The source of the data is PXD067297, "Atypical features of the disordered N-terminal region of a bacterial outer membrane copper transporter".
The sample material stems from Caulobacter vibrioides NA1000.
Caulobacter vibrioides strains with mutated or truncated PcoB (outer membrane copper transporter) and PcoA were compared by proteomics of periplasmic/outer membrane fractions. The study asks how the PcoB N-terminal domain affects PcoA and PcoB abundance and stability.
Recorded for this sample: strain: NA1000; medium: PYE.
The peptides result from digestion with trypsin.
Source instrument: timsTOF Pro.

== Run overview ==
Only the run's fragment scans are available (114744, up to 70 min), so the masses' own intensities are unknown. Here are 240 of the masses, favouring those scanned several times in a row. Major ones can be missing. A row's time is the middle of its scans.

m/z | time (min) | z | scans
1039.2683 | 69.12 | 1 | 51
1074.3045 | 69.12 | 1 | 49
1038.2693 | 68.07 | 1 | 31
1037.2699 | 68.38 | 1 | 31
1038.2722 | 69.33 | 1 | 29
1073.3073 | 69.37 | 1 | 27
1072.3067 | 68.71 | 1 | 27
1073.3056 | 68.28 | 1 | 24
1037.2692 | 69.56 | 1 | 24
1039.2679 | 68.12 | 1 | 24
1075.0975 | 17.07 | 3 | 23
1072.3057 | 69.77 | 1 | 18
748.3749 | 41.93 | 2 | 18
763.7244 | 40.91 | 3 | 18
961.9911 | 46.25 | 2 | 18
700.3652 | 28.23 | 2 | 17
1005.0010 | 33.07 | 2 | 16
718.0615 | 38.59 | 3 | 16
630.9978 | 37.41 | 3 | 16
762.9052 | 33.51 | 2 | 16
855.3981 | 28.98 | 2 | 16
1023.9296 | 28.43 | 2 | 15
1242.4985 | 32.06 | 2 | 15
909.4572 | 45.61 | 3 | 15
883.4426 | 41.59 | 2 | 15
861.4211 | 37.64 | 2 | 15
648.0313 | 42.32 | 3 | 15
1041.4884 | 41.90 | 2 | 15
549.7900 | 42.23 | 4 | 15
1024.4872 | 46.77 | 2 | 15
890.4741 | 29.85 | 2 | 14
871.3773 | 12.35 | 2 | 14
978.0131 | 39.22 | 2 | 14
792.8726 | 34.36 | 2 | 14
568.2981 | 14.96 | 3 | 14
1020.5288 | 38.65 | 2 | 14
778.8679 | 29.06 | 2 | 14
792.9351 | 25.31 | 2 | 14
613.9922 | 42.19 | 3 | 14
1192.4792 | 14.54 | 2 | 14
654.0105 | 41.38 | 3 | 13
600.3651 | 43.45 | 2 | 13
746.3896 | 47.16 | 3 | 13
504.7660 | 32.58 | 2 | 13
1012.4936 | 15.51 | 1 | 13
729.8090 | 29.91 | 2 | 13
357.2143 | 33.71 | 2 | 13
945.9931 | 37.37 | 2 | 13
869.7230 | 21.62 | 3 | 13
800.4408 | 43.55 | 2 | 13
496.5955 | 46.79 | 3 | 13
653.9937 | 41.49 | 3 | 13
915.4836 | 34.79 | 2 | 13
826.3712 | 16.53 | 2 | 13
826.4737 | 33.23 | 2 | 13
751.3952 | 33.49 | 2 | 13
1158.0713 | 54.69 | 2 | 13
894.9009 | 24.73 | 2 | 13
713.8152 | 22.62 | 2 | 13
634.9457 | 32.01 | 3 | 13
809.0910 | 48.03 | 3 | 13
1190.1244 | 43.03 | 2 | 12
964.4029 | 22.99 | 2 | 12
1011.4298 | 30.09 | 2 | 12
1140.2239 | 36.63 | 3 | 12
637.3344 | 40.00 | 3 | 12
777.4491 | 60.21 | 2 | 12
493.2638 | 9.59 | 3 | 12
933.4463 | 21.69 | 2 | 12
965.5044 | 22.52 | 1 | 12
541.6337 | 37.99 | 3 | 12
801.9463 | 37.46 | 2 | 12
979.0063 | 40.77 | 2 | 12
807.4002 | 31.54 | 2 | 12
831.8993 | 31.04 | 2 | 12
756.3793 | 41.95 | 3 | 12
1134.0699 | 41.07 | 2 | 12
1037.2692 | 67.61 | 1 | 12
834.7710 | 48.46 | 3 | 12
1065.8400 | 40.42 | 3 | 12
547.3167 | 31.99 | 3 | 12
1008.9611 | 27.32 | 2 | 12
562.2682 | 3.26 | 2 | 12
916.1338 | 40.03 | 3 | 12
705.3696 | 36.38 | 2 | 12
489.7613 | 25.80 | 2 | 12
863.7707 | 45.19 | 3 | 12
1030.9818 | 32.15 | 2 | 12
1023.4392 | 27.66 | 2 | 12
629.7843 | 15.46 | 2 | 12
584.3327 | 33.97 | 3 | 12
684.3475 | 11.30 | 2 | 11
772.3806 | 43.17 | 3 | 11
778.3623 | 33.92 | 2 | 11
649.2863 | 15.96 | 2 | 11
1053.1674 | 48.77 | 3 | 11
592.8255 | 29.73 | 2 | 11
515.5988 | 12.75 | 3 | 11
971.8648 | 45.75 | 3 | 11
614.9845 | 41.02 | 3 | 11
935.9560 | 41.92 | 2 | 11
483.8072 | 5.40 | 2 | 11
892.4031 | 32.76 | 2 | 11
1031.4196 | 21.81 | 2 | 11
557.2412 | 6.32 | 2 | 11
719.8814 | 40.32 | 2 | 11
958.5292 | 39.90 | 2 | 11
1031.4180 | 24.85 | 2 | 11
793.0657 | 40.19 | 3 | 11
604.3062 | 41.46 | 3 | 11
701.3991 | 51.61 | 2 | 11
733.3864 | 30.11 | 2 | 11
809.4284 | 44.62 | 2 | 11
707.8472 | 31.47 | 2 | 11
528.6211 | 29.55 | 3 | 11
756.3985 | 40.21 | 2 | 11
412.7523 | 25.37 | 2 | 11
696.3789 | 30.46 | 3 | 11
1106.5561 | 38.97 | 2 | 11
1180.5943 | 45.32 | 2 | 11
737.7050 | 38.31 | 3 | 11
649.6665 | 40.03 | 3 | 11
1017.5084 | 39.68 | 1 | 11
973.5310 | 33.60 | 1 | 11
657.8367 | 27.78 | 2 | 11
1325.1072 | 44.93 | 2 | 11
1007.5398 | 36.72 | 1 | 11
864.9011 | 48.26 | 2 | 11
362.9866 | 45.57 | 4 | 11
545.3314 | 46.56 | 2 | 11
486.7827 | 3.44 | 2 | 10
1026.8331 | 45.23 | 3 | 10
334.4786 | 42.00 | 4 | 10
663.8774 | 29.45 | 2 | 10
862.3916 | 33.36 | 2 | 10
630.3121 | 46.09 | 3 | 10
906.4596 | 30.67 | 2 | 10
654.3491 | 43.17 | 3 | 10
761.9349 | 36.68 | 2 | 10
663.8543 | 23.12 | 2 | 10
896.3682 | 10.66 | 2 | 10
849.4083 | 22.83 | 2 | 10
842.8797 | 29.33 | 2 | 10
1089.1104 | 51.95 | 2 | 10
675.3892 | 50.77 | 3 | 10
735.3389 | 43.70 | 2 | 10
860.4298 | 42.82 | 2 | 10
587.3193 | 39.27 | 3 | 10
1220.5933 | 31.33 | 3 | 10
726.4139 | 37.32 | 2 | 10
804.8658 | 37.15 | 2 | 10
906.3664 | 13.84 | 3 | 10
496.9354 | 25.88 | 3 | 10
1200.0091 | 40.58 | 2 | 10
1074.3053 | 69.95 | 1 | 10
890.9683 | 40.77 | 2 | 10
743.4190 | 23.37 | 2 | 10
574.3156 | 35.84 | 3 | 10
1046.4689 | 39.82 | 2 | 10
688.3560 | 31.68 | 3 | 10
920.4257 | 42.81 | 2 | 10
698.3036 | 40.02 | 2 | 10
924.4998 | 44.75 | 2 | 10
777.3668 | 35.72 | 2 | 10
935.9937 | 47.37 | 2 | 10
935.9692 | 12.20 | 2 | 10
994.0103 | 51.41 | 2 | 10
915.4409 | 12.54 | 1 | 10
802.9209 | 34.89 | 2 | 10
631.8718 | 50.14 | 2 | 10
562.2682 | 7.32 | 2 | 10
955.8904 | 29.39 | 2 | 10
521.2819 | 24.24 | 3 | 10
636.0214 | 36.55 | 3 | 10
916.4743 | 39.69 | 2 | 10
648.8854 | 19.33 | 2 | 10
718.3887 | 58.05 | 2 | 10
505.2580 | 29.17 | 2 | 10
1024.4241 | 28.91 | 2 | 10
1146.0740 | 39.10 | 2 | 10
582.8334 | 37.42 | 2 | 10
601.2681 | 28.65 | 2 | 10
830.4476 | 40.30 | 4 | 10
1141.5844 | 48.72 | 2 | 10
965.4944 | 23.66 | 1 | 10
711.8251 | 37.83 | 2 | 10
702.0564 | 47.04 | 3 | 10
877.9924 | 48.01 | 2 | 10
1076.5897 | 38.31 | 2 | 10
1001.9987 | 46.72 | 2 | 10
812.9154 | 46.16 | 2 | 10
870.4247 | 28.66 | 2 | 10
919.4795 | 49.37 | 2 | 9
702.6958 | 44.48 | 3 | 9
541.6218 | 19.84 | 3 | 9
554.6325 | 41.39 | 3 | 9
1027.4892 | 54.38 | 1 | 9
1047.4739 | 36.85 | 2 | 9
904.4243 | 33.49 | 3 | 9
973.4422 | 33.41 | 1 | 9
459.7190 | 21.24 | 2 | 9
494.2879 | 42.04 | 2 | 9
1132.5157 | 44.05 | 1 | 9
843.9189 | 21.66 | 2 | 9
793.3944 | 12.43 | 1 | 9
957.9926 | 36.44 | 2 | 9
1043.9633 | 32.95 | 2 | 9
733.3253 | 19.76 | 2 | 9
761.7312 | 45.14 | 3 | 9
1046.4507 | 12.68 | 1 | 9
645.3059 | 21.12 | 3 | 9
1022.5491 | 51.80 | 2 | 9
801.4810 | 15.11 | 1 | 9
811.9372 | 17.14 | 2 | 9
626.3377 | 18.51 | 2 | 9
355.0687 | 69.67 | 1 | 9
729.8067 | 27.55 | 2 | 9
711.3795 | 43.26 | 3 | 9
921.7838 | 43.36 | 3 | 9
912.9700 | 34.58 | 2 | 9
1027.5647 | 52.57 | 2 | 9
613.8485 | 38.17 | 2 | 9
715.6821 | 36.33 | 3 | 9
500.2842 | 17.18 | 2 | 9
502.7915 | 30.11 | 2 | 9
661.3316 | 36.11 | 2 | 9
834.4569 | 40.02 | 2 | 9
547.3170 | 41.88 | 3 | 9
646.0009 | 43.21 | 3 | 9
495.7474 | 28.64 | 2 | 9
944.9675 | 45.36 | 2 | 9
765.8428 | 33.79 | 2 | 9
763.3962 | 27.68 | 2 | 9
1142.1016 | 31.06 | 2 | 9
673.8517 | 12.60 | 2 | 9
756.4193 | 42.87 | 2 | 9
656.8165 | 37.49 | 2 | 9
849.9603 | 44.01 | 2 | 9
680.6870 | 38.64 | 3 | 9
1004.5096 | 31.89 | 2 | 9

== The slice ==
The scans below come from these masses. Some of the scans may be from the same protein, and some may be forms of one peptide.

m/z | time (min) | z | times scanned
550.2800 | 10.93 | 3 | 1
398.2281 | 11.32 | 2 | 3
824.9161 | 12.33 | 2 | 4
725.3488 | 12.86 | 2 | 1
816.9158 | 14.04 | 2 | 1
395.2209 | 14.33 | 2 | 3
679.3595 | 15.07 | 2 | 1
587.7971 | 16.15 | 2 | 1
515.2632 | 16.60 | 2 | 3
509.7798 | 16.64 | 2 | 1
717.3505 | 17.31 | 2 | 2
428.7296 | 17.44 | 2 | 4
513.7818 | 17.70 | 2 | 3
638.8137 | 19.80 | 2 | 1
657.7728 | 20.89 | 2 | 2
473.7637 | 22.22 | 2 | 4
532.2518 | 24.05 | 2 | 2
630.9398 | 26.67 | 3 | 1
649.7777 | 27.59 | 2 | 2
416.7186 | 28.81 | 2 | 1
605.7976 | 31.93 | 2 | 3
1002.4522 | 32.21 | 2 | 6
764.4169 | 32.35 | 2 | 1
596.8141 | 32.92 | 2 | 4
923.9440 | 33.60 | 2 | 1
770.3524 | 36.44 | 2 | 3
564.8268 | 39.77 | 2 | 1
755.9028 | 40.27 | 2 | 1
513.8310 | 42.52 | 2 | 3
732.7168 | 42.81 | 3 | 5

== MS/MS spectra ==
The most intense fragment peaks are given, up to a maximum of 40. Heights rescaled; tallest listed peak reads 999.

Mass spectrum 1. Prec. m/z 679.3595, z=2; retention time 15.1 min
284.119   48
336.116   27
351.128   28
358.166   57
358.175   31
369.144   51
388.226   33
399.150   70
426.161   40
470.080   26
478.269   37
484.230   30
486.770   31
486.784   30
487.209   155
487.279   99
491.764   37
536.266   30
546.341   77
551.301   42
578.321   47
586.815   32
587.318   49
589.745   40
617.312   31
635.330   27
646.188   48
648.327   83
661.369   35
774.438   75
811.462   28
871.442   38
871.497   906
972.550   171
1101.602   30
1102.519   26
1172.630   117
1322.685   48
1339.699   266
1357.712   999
Sequence: ANAETPLDAKTAR (prob. 99%)
Protein: Pyruvate, phosphate dikinase (CCNA_01538, A0A0H3C7L8)
Fragment annotation: b4-17 (369.14), y9-17(2+) (478.27), y9(2+) (486.78), b5 (487.21), y5 (546.34), y10(2+) (551.30), y11(2+) (586.82), y12-17(2+) (635.33), y6 (661.37), y7 (774.44), y8 (871.50), y9 (972.55), y10 (1101.60), y11 (1172.63), parent (1357.71)

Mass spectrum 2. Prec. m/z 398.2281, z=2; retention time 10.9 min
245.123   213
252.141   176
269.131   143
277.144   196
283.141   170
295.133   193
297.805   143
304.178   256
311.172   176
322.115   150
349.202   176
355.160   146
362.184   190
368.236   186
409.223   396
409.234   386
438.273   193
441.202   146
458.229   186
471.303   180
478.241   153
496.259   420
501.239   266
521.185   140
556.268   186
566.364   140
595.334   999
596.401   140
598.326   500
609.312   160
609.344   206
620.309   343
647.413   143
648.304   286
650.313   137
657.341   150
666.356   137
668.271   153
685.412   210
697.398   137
Sequence: SIVSPHR (prob. 75%)
Protein: ABC transporter permease protein (CCNA_02403, A0A0H3CC01), if the peptide is right
Fragment annotation: b6(2+) (311.17), y3 (409.23), y4 (496.26), y5 (595.33)

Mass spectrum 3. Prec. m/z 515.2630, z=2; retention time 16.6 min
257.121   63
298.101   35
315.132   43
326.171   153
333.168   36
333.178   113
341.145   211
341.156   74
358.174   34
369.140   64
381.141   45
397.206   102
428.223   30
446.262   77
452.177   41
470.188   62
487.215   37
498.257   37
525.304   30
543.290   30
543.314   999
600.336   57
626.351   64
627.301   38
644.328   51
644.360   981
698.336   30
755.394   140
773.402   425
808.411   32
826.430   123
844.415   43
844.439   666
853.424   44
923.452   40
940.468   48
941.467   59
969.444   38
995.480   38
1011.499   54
Against scan 1, this peptide measures about 328.19 Da lighter. Recurring here: scan 1's b5. Moved by the same mass: that scan's y6 to 333.18 (y3 here), y8 to 543.31 (y5 here), y9 to 644.36 (y6 here), y10 to 773.40 (y7 here), y11 to 844.44 (y8 here).
Sequence: ANAETPLDAK (prob. 99%)
Protein: Pyruvate, phosphate dikinase (CCNA_01538, A0A0H3C7L8)
Fragment annotation: b3 (257.12), int(NAE) (315.13), int(PLD) (326.17), y3 (333.18), b4-17 (369.14), int(PLDA) (397.21), y4 (446.26), b5-17 (470.19), b5 (487.22), y5-18 (525.30), y5 (543.31), y6-18 (626.35), y6 (644.36), y7-18 (755.39), y7 (773.40), y8-18 (826.43), y8 (844.44), y9-18 (940.47), y9-17 (941.47)

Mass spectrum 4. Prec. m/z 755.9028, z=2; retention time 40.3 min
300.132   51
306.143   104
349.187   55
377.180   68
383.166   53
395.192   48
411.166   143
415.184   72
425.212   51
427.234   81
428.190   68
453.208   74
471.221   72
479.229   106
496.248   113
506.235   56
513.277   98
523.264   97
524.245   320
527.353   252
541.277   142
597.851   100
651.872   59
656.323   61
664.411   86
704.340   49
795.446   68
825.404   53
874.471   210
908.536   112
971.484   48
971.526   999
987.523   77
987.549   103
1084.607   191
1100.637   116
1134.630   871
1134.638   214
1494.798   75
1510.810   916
Sequence: [Gln->pyro-Glu]-QPPAPEIMHPLVAK (prob. 99%)
Protein: Pyruvate, phosphate dikinase (CCNA_01538, A0A0H3C7L8)
Fragment annotation: b3 (306.14), a4 (349.19), b4 (377.18), int(PAPE) (395.19), y5 (527.35), y6 (664.41), y7 (795.45), y8 (908.54), y10 (1134.63), parent (1510.81)
Another precursor seems to contribute: GANGGALPPDMSLLAK [z=2] - b4 (300.13), b6 (428.19), y8 (874.47), y10 (1084.61)

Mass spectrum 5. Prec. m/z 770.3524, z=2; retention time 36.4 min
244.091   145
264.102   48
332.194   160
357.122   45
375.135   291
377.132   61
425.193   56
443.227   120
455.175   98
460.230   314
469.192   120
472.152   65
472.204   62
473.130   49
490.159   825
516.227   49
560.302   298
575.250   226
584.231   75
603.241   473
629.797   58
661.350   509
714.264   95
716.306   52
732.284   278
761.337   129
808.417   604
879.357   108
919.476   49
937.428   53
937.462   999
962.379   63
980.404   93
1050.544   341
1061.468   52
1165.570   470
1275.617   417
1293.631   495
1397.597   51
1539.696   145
Sequence: DMQDIEFTVEQGK (prob. 99%)
Protein: Pyruvate, phosphate dikinase (CCNA_01538, A0A0H3C7L8)
Fragment annotation: int(QD) (244.09), y3 (332.19), b3-18 (357.12), b3 (375.14), y4-18 (443.23), y8-18(2+) (460.23), b4-18 (472.15), b4-17 (473.13), b4 (490.16), y5 (560.30), a5 (575.25), b5 (603.24), y6 (661.35), b6 (732.28), y7 (808.42), b7 (879.36), y8 (937.46), b8 (980.40), y9 (1050.54), b9-18 (1061.47), y10 (1165.57), y11-18 (1275.62), y11 (1293.63), parent (1539.70)

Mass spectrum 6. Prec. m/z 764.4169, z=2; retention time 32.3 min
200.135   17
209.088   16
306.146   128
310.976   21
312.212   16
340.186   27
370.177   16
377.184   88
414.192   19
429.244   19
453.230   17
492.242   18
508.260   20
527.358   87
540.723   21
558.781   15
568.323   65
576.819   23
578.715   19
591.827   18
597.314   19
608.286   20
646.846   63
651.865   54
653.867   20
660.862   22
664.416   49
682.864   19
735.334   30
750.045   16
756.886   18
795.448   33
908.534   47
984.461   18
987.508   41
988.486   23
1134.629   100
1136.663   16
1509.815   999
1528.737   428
Relative to scan 4, the neutral mass is about 17.03 Da heavier. Recurring here: that scan's y5, y6, y7, y8 and y10.
Sequence: QPPAPEIMHPLVAK (prob. 90%)
Protein: Pyruvate, phosphate dikinase (CCNA_01538, A0A0H3C7L8)
Fragment annotation: b2-17 (209.09), b3-17 (306.15), int(PEI) (340.19), b4-17 (377.18), b9-18(2+) (492.24), y5 (527.36), b11-18(2+) (597.31), int(PEIMH) (608.29), b12-18(2+) (646.85), y12(2+) (651.87), y6 (664.42), b13-17(2+) (682.86), y7 (795.45), y8 (908.53), b9-17 (984.46), y10 (1134.63)

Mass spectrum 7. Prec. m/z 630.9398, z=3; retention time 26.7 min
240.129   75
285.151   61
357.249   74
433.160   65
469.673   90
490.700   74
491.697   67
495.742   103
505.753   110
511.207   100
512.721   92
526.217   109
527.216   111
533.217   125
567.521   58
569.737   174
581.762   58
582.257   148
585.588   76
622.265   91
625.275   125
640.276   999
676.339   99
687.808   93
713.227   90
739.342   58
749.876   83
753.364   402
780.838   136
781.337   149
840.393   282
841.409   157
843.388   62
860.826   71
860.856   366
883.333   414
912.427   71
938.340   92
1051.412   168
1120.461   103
Sequence: GIC[Carbamidomethyl]GEHGGDPASIGFC[Carbamidomethyl]EK (prob. 90%)
Protein: Pyruvate, phosphate dikinase (CCNA_01538, A0A0H3C7L8)
Fragment annotation: b9-18(2+) (433.16), b10(2+) (490.70), y9-18(2+) (495.74), b11(2+) (526.22), b12(2+) (569.74), y11-18(2+) (581.76), y11-17(2+) (582.26), y5-18 (622.27), parent-17(3+) (625.28), y5 (640.28), y13(2+) (687.81), y6 (753.36), y15(2+) (780.84), y15(2+) 13C (781.34), y7 (840.39), y16(2+) (860.86), b9 (883.33), b11 (1051.41), b12-18 (1120.46)

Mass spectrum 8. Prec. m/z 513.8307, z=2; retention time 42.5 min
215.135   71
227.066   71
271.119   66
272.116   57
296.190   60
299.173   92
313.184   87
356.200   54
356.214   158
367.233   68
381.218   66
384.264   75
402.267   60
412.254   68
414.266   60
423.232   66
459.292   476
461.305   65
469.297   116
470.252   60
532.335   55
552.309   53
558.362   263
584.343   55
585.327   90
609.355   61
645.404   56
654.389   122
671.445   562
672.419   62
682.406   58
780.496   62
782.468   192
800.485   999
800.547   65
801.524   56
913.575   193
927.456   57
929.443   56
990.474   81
Sequence: LLELVGAAIK (prob. 99%)
Protein: ABC transporter permease protein (CCNA_02403, A0A0H3CC01)
Fragment annotation: int(VGAA) (299.17), int(GAAI) (313.18), b3 (356.21), y4 (402.27), y5 (459.29), b4 (469.30), y6 (558.36), y7 (671.45), y8-18 (782.47), y8 (800.49), y9 (913.58)

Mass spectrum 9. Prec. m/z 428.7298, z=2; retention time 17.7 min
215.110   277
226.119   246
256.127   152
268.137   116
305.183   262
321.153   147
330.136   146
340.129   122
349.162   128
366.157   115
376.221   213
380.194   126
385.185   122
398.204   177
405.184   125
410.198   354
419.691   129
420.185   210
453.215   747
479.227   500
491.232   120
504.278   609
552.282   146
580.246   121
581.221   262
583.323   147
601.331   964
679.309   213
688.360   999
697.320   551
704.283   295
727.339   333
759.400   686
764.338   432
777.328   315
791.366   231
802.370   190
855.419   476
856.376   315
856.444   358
Sequence: PASPGAATGK (prob. 99%)
Protein: Pyruvate, phosphate dikinase (CCNA_01538, A0A0H3C7L8)
Fragment annotation: int(PGA) (226.12), b3 (256.13), y3 (305.18), y4 (376.22), int(PGAAT) (398.20), b5 (410.20), y6 (504.28), b7 (552.28), y7-18 (583.32), y7 (601.33), y8 (688.36), y9 (759.40)

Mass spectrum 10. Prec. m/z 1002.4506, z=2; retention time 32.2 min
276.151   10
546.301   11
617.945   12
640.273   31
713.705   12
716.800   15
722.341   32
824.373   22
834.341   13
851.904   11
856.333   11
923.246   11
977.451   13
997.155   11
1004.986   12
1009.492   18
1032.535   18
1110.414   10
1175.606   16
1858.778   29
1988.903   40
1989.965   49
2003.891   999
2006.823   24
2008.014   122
Sequence: LGIC[Carbamidomethyl]GEHGGDPASIGFC[Carbamidomethyl]EK (prob. 60%)
Protein: Pyruvate, phosphate dikinase (CCNA_01538, A0A0H3C7L8), if the peptide is right
Fragment annotation: y2 (276.15), y5 (640.27), b8 (824.37), parent (2003.89)

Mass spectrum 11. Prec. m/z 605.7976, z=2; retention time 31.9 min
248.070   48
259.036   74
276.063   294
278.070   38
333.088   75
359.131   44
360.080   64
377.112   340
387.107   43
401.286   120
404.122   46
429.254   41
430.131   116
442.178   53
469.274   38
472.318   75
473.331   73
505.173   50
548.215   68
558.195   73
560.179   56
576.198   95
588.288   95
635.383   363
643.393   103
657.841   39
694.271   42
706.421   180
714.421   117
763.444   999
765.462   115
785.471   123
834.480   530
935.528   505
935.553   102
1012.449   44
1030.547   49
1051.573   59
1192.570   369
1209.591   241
Sequence: C[Carbamidomethyl]DTAGAYAILR (prob. 99%)
Protein: ABC transporter permease protein (CCNA_02403, A0A0H3CC01)
Fragment annotation: a2 (248.07), b2 (276.06), b3 (377.11), y3 (401.29), y4 (472.32), b5 (505.17), b6-18 (558.20), y5 (635.38), y6 (706.42), y7 (763.44), y8 (834.48), y9 (935.53)

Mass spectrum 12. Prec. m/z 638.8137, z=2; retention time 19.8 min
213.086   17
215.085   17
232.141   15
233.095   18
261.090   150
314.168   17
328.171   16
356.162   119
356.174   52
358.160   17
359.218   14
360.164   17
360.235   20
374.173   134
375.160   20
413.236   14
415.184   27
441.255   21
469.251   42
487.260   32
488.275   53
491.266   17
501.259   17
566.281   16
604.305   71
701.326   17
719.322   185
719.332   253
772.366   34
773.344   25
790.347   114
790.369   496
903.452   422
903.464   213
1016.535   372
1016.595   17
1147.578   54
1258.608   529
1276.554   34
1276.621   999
Sequence: EMILADDEKGR (prob. 99%)
Protein: Pyruvate, phosphate dikinase (CCNA_01538, A0A0H3C7L8)
Fragment annotation: y2 (232.14), a2 (233.10), b2 (261.09), b3-18 (356.16), y3 (360.24), b3 (374.17), int(LADD) (415.18), b4-18 (469.25), b4 (487.26), y5 (604.31), y6-18 (701.33), y6 (719.33), y7-18 (772.37), y7-17 (773.34), y7 (790.37), y8 (903.45), y9 (1016.54), y10 (1147.58), parent (1276.62)

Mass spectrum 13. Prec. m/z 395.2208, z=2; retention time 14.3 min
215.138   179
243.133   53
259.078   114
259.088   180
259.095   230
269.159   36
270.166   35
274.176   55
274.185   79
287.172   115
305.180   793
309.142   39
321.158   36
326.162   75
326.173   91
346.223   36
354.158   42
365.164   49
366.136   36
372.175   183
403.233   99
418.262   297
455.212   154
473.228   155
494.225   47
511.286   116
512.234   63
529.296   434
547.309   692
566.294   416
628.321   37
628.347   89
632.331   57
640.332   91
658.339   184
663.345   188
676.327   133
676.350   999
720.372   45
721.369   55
Sequence: IEEITGK (prob. 95%)
Protein: Pyruvate, phosphate dikinase (CCNA_01538, A0A0H3C7L8)
Fragment annotation: a2 (215.14), b2 (243.13), y3-18 (287.17), y3 (305.18), b3 (372.18), y4 (418.26), y5-18 (529.30), y5 (547.31), y6-18 (658.34), y6 (676.35)

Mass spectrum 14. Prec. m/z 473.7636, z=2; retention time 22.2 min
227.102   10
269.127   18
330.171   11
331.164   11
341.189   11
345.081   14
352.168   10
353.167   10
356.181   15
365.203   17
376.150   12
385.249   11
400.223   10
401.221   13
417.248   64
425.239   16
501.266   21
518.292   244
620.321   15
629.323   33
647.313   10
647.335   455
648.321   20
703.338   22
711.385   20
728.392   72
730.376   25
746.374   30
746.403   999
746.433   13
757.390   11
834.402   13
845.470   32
Sequence: TVVETLER (prob. 99%)
Protein: Pyruvate, phosphate dikinase (CCNA_01538, A0A0H3C7L8)
Fragment annotation: y3-17 (400.22), y3 (417.25), y4-17 (501.27), y4 (518.29), y5-18 (629.32), y5 (647.34), y6-18 (728.39), y6 (746.40), y7 (845.47)

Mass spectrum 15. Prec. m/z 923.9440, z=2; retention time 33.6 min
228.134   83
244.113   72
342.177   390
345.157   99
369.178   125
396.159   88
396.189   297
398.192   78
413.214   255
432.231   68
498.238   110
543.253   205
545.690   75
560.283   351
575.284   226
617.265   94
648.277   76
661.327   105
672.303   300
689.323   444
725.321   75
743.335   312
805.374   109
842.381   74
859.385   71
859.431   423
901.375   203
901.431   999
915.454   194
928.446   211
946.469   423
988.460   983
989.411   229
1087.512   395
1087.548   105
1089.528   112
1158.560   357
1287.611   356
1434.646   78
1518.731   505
Sequence: NAGVAFEAVSPGVDEDAAK (prob. 90%)
Protein: Nucleoside triphosphate pyrophosphatase (CC_0002, Q9AC58)
Fragment annotation: int(AGV) (228.13), b4 (342.18), int(PGVD) (369.18), b5-17 (396.19), b5 (413.21), b6-17 (543.25), b6 (560.28), y6 (648.28), a7 (661.33), b7-17 (672.30), b7 (689.32), b8-17 (743.34), b9 (859.43), y9 (901.43), b10-18 (928.45), b10 (946.47), y10 (988.46), y11 (1087.51), y12 (1158.56), y13 (1287.61)

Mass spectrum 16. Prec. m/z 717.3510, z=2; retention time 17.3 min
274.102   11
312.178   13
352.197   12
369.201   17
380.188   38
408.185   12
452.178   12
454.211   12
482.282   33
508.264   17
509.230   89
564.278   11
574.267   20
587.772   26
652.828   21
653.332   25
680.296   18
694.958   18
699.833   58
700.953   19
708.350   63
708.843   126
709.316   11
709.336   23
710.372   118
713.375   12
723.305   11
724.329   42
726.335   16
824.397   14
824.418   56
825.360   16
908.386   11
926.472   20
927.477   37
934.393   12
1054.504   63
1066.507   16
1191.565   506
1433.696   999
Sequence: ELHETNPMLGHR (prob. 99%)
Protein: Pyruvate, phosphate dikinase (CCNA_01538, A0A0H3C7L8)
Fragment annotation: y2 (312.18), a3 (352.20), y3 (369.20), b3 (380.19), y4 (482.28), b4 (509.23), y10-17(2+) (587.77), y11(2+) (652.83), y11(2+) 13C (653.33), parent-18(2+) (708.35), parent-17(2+) (708.84), y6 (710.37), b6 (724.33), y7 (824.42), b8-18 (934.39), y9 (1054.50), y10 (1191.57), parent (1433.70)

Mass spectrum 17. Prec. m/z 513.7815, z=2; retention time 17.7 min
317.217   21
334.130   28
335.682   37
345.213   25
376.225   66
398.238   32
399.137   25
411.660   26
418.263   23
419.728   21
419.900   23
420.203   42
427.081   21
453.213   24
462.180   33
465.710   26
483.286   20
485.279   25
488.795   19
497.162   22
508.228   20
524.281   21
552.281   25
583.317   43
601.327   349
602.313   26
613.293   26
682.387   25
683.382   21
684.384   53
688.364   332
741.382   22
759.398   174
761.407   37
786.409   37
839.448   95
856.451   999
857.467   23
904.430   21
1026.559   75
Compared with scan 9, this peptide measures about 170.10 Da heavier. The peaks in common include that scan's y4, y7, y8 and y9.
Sequence: GLPASPGAATGK (prob. 99%)
Protein: Pyruvate, phosphate dikinase (CCNA_01538, A0A0H3C7L8)
Fragment annotation: y8-18(2+) (335.68), y4 (376.23), y10-18(2+) (419.73), y11(2+) (485.28), y7-18 (583.32), y7 (601.33), y8 (688.36), y9-18 (741.38), y9 (759.40), y10 (856.45), parent (1026.56)

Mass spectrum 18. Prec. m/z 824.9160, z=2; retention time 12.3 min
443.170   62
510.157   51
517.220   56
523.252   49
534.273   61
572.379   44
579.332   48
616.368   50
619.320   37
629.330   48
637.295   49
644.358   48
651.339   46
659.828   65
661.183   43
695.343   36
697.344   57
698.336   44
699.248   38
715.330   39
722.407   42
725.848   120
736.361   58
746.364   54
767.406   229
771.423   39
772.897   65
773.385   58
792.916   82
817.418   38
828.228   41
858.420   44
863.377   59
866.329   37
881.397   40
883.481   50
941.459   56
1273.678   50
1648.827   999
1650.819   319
Sequence: AKELHETNPM[Oxidation]LGHR (prob. 60%)
Protein: Pyruvate, phosphate dikinase (CCNA_01538, A0A0H3C7L8), if the peptide is right
Fragment annotation: b5 (579.33), y5 (629.33), parent-64(2+) (792.92), y8 (941.46), parent (1648.83)

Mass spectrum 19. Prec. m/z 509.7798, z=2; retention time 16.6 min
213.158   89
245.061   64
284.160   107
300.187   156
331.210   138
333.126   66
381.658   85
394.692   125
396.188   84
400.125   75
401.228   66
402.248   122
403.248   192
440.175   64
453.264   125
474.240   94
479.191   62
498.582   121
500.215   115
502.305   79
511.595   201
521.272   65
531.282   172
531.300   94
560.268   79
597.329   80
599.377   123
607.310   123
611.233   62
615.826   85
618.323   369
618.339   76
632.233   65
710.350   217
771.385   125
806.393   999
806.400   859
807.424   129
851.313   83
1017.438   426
Sequence: VISTSEAVGR (prob. 99%)
Protein: Pyruvate, phosphate dikinase (CCNA_01538, A0A0H3C7L8)
Fragment annotation: b2 (213.16), b3 (300.19), y3 (331.21), y8-18(2+) (394.69), y4 (402.25), y5 (531.28), y6 (618.32), y8 (806.40)

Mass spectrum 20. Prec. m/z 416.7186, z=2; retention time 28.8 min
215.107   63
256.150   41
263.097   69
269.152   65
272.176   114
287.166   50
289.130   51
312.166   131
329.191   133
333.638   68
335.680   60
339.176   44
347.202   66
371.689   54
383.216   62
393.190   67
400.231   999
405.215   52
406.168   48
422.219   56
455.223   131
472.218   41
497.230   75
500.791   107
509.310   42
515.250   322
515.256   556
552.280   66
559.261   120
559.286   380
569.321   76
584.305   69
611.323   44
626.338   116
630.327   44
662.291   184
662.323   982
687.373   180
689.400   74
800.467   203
Sequence: GLFDAGPR (prob. 99%)
Protein: ABC transporter permease protein (CCNA_02403, A0A0H3CC01)
Fragment annotation: y2 (272.18), y3-17 (312.17), y3 (329.19), y4 (400.23), y5 (515.26), y6 (662.32)

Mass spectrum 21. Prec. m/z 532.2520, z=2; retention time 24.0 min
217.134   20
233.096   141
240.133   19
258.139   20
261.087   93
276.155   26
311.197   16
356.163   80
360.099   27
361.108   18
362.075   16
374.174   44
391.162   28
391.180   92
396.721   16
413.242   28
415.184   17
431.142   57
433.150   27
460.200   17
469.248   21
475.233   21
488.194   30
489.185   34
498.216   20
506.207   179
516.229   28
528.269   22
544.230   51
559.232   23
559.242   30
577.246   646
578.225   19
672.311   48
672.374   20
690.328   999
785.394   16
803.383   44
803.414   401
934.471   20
Against scan 12, this peptide measures about 213.12 Da lighter. Recurring here: that scan's b2 and b3. Moved by the same mass: scan 12's y5 to 391.18 (y3 here), y6 to 506.21 (y4 here), y7 to 577.25 (y5 here), y8 to 690.33 (y6 here), y9 to 803.41 (y7 here).
Sequence: EMILADDEK (prob. 99%)
Protein: Pyruvate, phosphate dikinase (CCNA_01538, A0A0H3C7L8)
Fragment annotation: a2 (233.10), b2 (261.09), y2 (276.16), b3-18 (356.16), b3 (374.17), y3 (391.18), int(LADD) (415.18), int(ADDE) (431.14), b4-18 (469.25), y4-18 (488.19), y4-17 (489.19), y4 (506.21), y5-18 (559.23), y5 (577.25), y6 (690.33), y7-18 (785.39), y7 (803.41)

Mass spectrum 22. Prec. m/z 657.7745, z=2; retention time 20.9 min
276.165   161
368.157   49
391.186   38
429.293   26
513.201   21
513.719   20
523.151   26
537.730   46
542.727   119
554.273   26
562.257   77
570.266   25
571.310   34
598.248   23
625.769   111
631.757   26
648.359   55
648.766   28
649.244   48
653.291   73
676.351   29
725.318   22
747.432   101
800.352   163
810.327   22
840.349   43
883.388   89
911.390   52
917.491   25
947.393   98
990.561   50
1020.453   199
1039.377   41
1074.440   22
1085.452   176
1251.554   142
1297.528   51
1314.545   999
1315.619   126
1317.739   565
Sequence: TEHM[Oxidation]FFDDTR (prob. 99%)
Protein: Pyruvate, phosphate dikinase (CCNA_01538, A0A0H3C7L8)
Fragment annotation: y2 (276.17), b3 (368.16), y3 (391.19), y8(2+) (542.73), y9-18(2+) (598.25), parent-64(2+) (625.77), parent-18(2+) (648.77), y5 (653.29), y6 (800.35), y7-64 (883.39), y7 (947.39), y8-64 (1020.45), b8 (1039.38)

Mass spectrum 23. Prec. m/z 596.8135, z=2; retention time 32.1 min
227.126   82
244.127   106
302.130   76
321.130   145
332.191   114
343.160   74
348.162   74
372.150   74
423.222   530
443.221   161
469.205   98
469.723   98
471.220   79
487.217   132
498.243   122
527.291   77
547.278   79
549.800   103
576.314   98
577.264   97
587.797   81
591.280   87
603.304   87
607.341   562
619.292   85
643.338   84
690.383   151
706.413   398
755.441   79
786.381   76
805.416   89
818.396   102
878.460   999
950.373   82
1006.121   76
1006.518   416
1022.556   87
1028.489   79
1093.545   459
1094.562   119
Sequence: VSGAGDVAIFEK (prob. 99%)
Protein: Pyruvate, phosphate dikinase (CCNA_01538, A0A0H3C7L8)
Fragment annotation: b3 (244.13), int(AGDV) (343.16), y3 (423.22), b6-18 (469.21), b6 (487.22), y11(2+) (547.28), y5 (607.34), y6 (706.41), y8 (878.46), y10 (1006.52), b11-18 (1028.49), y11 (1093.55)

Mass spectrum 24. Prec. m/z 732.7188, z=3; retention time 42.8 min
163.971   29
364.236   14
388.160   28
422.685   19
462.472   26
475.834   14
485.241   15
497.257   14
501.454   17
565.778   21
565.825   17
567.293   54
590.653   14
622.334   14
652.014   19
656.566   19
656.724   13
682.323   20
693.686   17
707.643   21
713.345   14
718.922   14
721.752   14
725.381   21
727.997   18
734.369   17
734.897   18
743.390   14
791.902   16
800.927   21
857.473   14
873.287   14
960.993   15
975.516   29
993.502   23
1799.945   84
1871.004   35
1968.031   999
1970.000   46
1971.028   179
Sequence: VEPASLDQLLHPTIDPSAHR (prob. 90%)
Protein: Pyruvate, phosphate dikinase (CCNA_01538, A0A0H3C7L8)
Fragment annotation: int(LLH) (364.24), y9(2+) (497.26), y10(2+) (565.78), y5 (567.29), y11(2+) (622.33), y6 (682.32), y14-17(2+) (791.90), y9-18 (975.52), y9 (993.50), y16 (1799.95), y17 (1871.00), y18 (1968.03)

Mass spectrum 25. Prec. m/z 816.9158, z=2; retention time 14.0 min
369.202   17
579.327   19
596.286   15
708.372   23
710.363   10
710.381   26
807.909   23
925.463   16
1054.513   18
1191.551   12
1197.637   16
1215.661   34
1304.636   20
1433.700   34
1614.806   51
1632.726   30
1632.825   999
Against scan 16, the neutral mass is about 199.13 Da heavier. Shared peaks include scan 16's y3, y6, y9 and y10. Moved by the same mass: scan 16's b3 to 579.33 (b5 here), b4 to 708.37 (b6 here).
Sequence: AKELHETNPMLGHR (prob. 99%)
Protein: Pyruvate, phosphate dikinase (CCNA_01538, A0A0H3C7L8)
Fragment annotation: y3 (369.20), b5 (579.33), y10(2+) (596.29), b6 (708.37), y6 (710.38), parent-18(2+) (807.91), y8 (925.46), y9 (1054.51), y10 (1191.55), y11 (1304.64), y12 (1433.70), parent (1632.83)

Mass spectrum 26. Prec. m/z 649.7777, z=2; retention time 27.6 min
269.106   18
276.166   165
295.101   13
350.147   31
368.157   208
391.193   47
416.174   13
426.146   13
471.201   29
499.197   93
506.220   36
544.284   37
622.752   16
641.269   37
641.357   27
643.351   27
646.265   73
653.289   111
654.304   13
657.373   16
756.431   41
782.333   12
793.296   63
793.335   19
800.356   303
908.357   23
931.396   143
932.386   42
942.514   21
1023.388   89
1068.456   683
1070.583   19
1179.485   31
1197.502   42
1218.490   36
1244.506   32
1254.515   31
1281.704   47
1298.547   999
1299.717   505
Compared with scan 22, this peptide measures about 15.99 Da lighter. The peaks in common include scan 22's b3, y2, y3, y5 and y6. Moved by the same mass: scan 22's b8 to 1023.39, y7 to 931.40.
Sequence: TEHMFFDDTR (prob. 99%)
Protein: Pyruvate, phosphate dikinase (CCNA_01538, A0A0H3C7L8)
Fragment annotation: int(HM) (269.11), y2 (276.17), b3-18 (350.15), b3 (368.16), y3 (391.19), int(HMF) (416.17), a4 (471.20), b4 (499.20), y4 (506.22), parent-17(2+) (641.27), b5 (646.27), y5 (653.29), b6 (793.34), y6 (800.36), b7 (908.36), y7 (931.40), b8 (1023.39), y8 (1068.46), y9-18 (1179.49), y9 (1197.50), parent (1298.55)
Another precursor seems to contribute: KTQWLVNPTGR [z=2] - b4 (544.28), y6 (643.35), b5 (657.37), y7 (756.43), y8 (942.51)

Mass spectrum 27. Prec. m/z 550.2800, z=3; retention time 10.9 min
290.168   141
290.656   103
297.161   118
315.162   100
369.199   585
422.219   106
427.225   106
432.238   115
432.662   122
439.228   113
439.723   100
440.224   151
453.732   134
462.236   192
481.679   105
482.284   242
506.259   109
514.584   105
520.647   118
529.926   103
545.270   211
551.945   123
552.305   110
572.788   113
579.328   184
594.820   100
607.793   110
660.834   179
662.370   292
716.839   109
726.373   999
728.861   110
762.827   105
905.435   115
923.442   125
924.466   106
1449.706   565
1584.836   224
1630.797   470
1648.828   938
Relative to scan 25, this peptide measures about 16.00 Da heavier. The peaks in common include that scan's b5 and y3. Moved by the same mass: that scan's y6 to 726.37, y12 to 1449.71.
Sequence: AKELHETNPM[Oxidation]LGHR (prob. 99%)
Protein: Pyruvate, phosphate dikinase (CCNA_01538, A0A0H3C7L8)
Fragment annotation: b5(2+) (290.17), y5(2+) (315.16), y3 (369.20), b8(2+) (462.24), y4 (482.28), b5 (579.33), y11(2+) (660.83), y12-17(2+) (716.84), y6 (726.37), b13-18(2+) (728.86), b8-18 (905.44), b8 (923.44), y12 (1449.71), parent (1648.83)

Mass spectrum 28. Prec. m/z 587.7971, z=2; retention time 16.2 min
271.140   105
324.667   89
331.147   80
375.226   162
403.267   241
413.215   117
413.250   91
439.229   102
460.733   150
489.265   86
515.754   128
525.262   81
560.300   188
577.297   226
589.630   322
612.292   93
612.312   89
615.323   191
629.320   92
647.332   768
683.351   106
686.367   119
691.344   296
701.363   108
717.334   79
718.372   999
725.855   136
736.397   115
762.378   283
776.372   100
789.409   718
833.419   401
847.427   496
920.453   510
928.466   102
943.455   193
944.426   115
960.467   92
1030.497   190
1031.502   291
Sequence: AAAQAAMANKVE (prob. 99%)
Protein: Pyruvate, phosphate dikinase (CCNA_01538, A0A0H3C7L8)
Fragment annotation: int(AAQ) (271.14), y3 (375.23), b5 (413.22), int(ANKV) (413.25), y4 (489.27), y5 (560.30), y6 (691.34), y7 (762.38), y8 (833.42), b10 (928.47), y9-18 (943.46)

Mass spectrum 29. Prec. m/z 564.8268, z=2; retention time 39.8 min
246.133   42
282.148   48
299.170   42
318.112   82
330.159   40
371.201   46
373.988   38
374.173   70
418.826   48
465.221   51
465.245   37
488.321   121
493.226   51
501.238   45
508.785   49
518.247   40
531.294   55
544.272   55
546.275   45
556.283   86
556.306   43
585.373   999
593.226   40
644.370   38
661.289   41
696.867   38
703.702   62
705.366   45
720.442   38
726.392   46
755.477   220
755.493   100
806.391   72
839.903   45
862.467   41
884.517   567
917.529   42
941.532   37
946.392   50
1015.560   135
Sequence: IMEGLPVTIR (prob. 99%)
Protein: Pyruvate, phosphate dikinase (CCNA_01538, A0A0H3C7L8)
Fragment annotation: int(MEG) (318.11), b3 (374.17), y4 (488.32), b5 (544.27), parent-17(2+) (556.31), y5 (585.37), y7 (755.48), y8 (884.52), y9 (1015.56)

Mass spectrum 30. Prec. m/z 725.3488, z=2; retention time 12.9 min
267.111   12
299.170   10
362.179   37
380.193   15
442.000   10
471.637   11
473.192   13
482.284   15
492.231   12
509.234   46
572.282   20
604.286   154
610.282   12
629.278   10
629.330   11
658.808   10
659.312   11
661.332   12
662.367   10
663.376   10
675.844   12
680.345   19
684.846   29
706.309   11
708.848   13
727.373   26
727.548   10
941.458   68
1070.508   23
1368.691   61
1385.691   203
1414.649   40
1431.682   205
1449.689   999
Against scan 16, the neutral mass is about 16.00 Da heavier. The peaks in common include scan 16's b3, b4 and y4. Shifted by that mass: scan 16's y9 to 1070.51.
Sequence: ELHETNPM[Oxidation]LGHR (prob. 99%)
Protein: Pyruvate, phosphate dikinase (CCNA_01538, A0A0H3C7L8)
Fragment annotation: b3-18 (362.18), b3 (380.19), y4 (482.28), b4 (509.23), y10(2+) (604.29), b5 (610.28), b11-18(2+) (629.28), y5 (629.33), b6-18 (706.31), y8 (941.46), y9 (1070.51), parent (1449.69)

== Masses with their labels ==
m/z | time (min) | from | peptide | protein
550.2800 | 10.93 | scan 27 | AKELHETNPM[Oxidation]LGHR | Pyruvate, phosphate dikinase (A0A0H3C7L8)
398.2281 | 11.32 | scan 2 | SIVSPHR (uncertain) | ABC transporter permease protein (A0A0H3CC01), if the peptide is right
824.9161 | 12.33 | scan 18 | AKELHETNPM[Oxidation]LGHR (uncertain) | Pyruvate, phosphate dikinase (A0A0H3C7L8), if the peptide is right
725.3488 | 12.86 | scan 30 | ELHETNPM[Oxidation]LGHR | Pyruvate, phosphate dikinase (A0A0H3C7L8)
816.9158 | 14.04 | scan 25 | AKELHETNPMLGHR | Pyruvate, phosphate dikinase (A0A0H3C7L8)
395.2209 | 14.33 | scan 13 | IEEITGK | Pyruvate, phosphate dikinase (A0A0H3C7L8)
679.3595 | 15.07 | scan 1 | ANAETPLDAKTAR | Pyruvate, phosphate dikinase (A0A0H3C7L8)
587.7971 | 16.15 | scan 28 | AAAQAAMANKVE | Pyruvate, phosphate dikinase (A0A0H3C7L8)
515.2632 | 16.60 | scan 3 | ANAETPLDAK | Pyruvate, phosphate dikinase (A0A0H3C7L8)
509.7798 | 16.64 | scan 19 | VISTSEAVGR | Pyruvate, phosphate dikinase (A0A0H3C7L8)
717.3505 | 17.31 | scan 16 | ELHETNPMLGHR | Pyruvate, phosphate dikinase (A0A0H3C7L8)
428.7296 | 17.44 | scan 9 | PASPGAATGK | Pyruvate, phosphate dikinase (A0A0H3C7L8)
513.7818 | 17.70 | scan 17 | GLPASPGAATGK | Pyruvate, phosphate dikinase (A0A0H3C7L8)
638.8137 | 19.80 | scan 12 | EMILADDEKGR | Pyruvate, phosphate dikinase (A0A0H3C7L8)
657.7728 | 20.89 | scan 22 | TEHM[Oxidation]FFDDTR | Pyruvate, phosphate dikinase (A0A0H3C7L8)
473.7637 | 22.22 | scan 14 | TVVETLER | Pyruvate, phosphate dikinase (A0A0H3C7L8)
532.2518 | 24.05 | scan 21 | EMILADDEK | Pyruvate, phosphate dikinase (A0A0H3C7L8)
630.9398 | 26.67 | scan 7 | GIC[Carbamidomethyl]GEHGGDPASIGFC[Carbamidomethyl]EK | Pyruvate, phosphate dikinase (A0A0H3C7L8)
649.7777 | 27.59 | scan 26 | TEHMFFDDTR | Pyruvate, phosphate dikinase (A0A0H3C7L8)
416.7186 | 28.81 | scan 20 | GLFDAGPR | ABC transporter permease protein (A0A0H3CC01)
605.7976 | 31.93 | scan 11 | C[Carbamidomethyl]DTAGAYAILR | ABC transporter permease protein (A0A0H3CC01)
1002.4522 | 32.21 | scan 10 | LGIC[Carbamidomethyl]GEHGGDPASIGFC[Carbamidomethyl]EK (uncertain) | Pyruvate, phosphate dikinase (A0A0H3C7L8), if the peptide is right
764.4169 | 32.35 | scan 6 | QPPAPEIMHPLVAK | Pyruvate, phosphate dikinase (A0A0H3C7L8)
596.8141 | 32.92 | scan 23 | VSGAGDVAIFEK | Pyruvate, phosphate dikinase (A0A0H3C7L8)
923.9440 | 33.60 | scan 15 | NAGVAFEAVSPGVDEDAAK | CC_0002
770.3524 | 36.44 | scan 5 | DMQDIEFTVEQGK | Pyruvate, phosphate dikinase (A0A0H3C7L8)
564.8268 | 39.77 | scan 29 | IMEGLPVTIR | Pyruvate, phosphate dikinase (A0A0H3C7L8)
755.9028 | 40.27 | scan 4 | [Gln->pyro-Glu]-QPPAPEIMHPLVAK | Pyruvate, phosphate dikinase (A0A0H3C7L8)
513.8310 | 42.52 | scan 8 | LLELVGAAIK | ABC transporter permease protein (A0A0H3CC01)
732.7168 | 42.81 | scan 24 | VEPASLDQLLHPTIDPSAHR | Pyruvate, phosphate dikinase (A0A0H3C7L8)

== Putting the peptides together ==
- Scans 1, 3, 4, 5, 6, 7, 9, 12, 13, 14, 16, 17, 19, 21, 22, 23, 24, 25, 26, 27, 28, 29 and 30: 19 peptides of Pyruvate, phosphate dikinase (CCNA_01538, A0A0H3C7L8). These scans cover residues 83-89, 329-336, 340-352, 380-409, 415-426, 488-499, 558-570, 582-591, 597-607, 628-637, 672-685, 717-730, 849-866 and 885-896 of its 896 residues. Scans 10 and 18 may belong here too.
- Scans 8, 11 and 20: 3 peptides of ABC transporter permease protein (CCNA_02403, A0A0H3CC01). These scans cover residues 28-35, 56-66 and 86-95 of its 371 residues. Scan 2 may belong here too.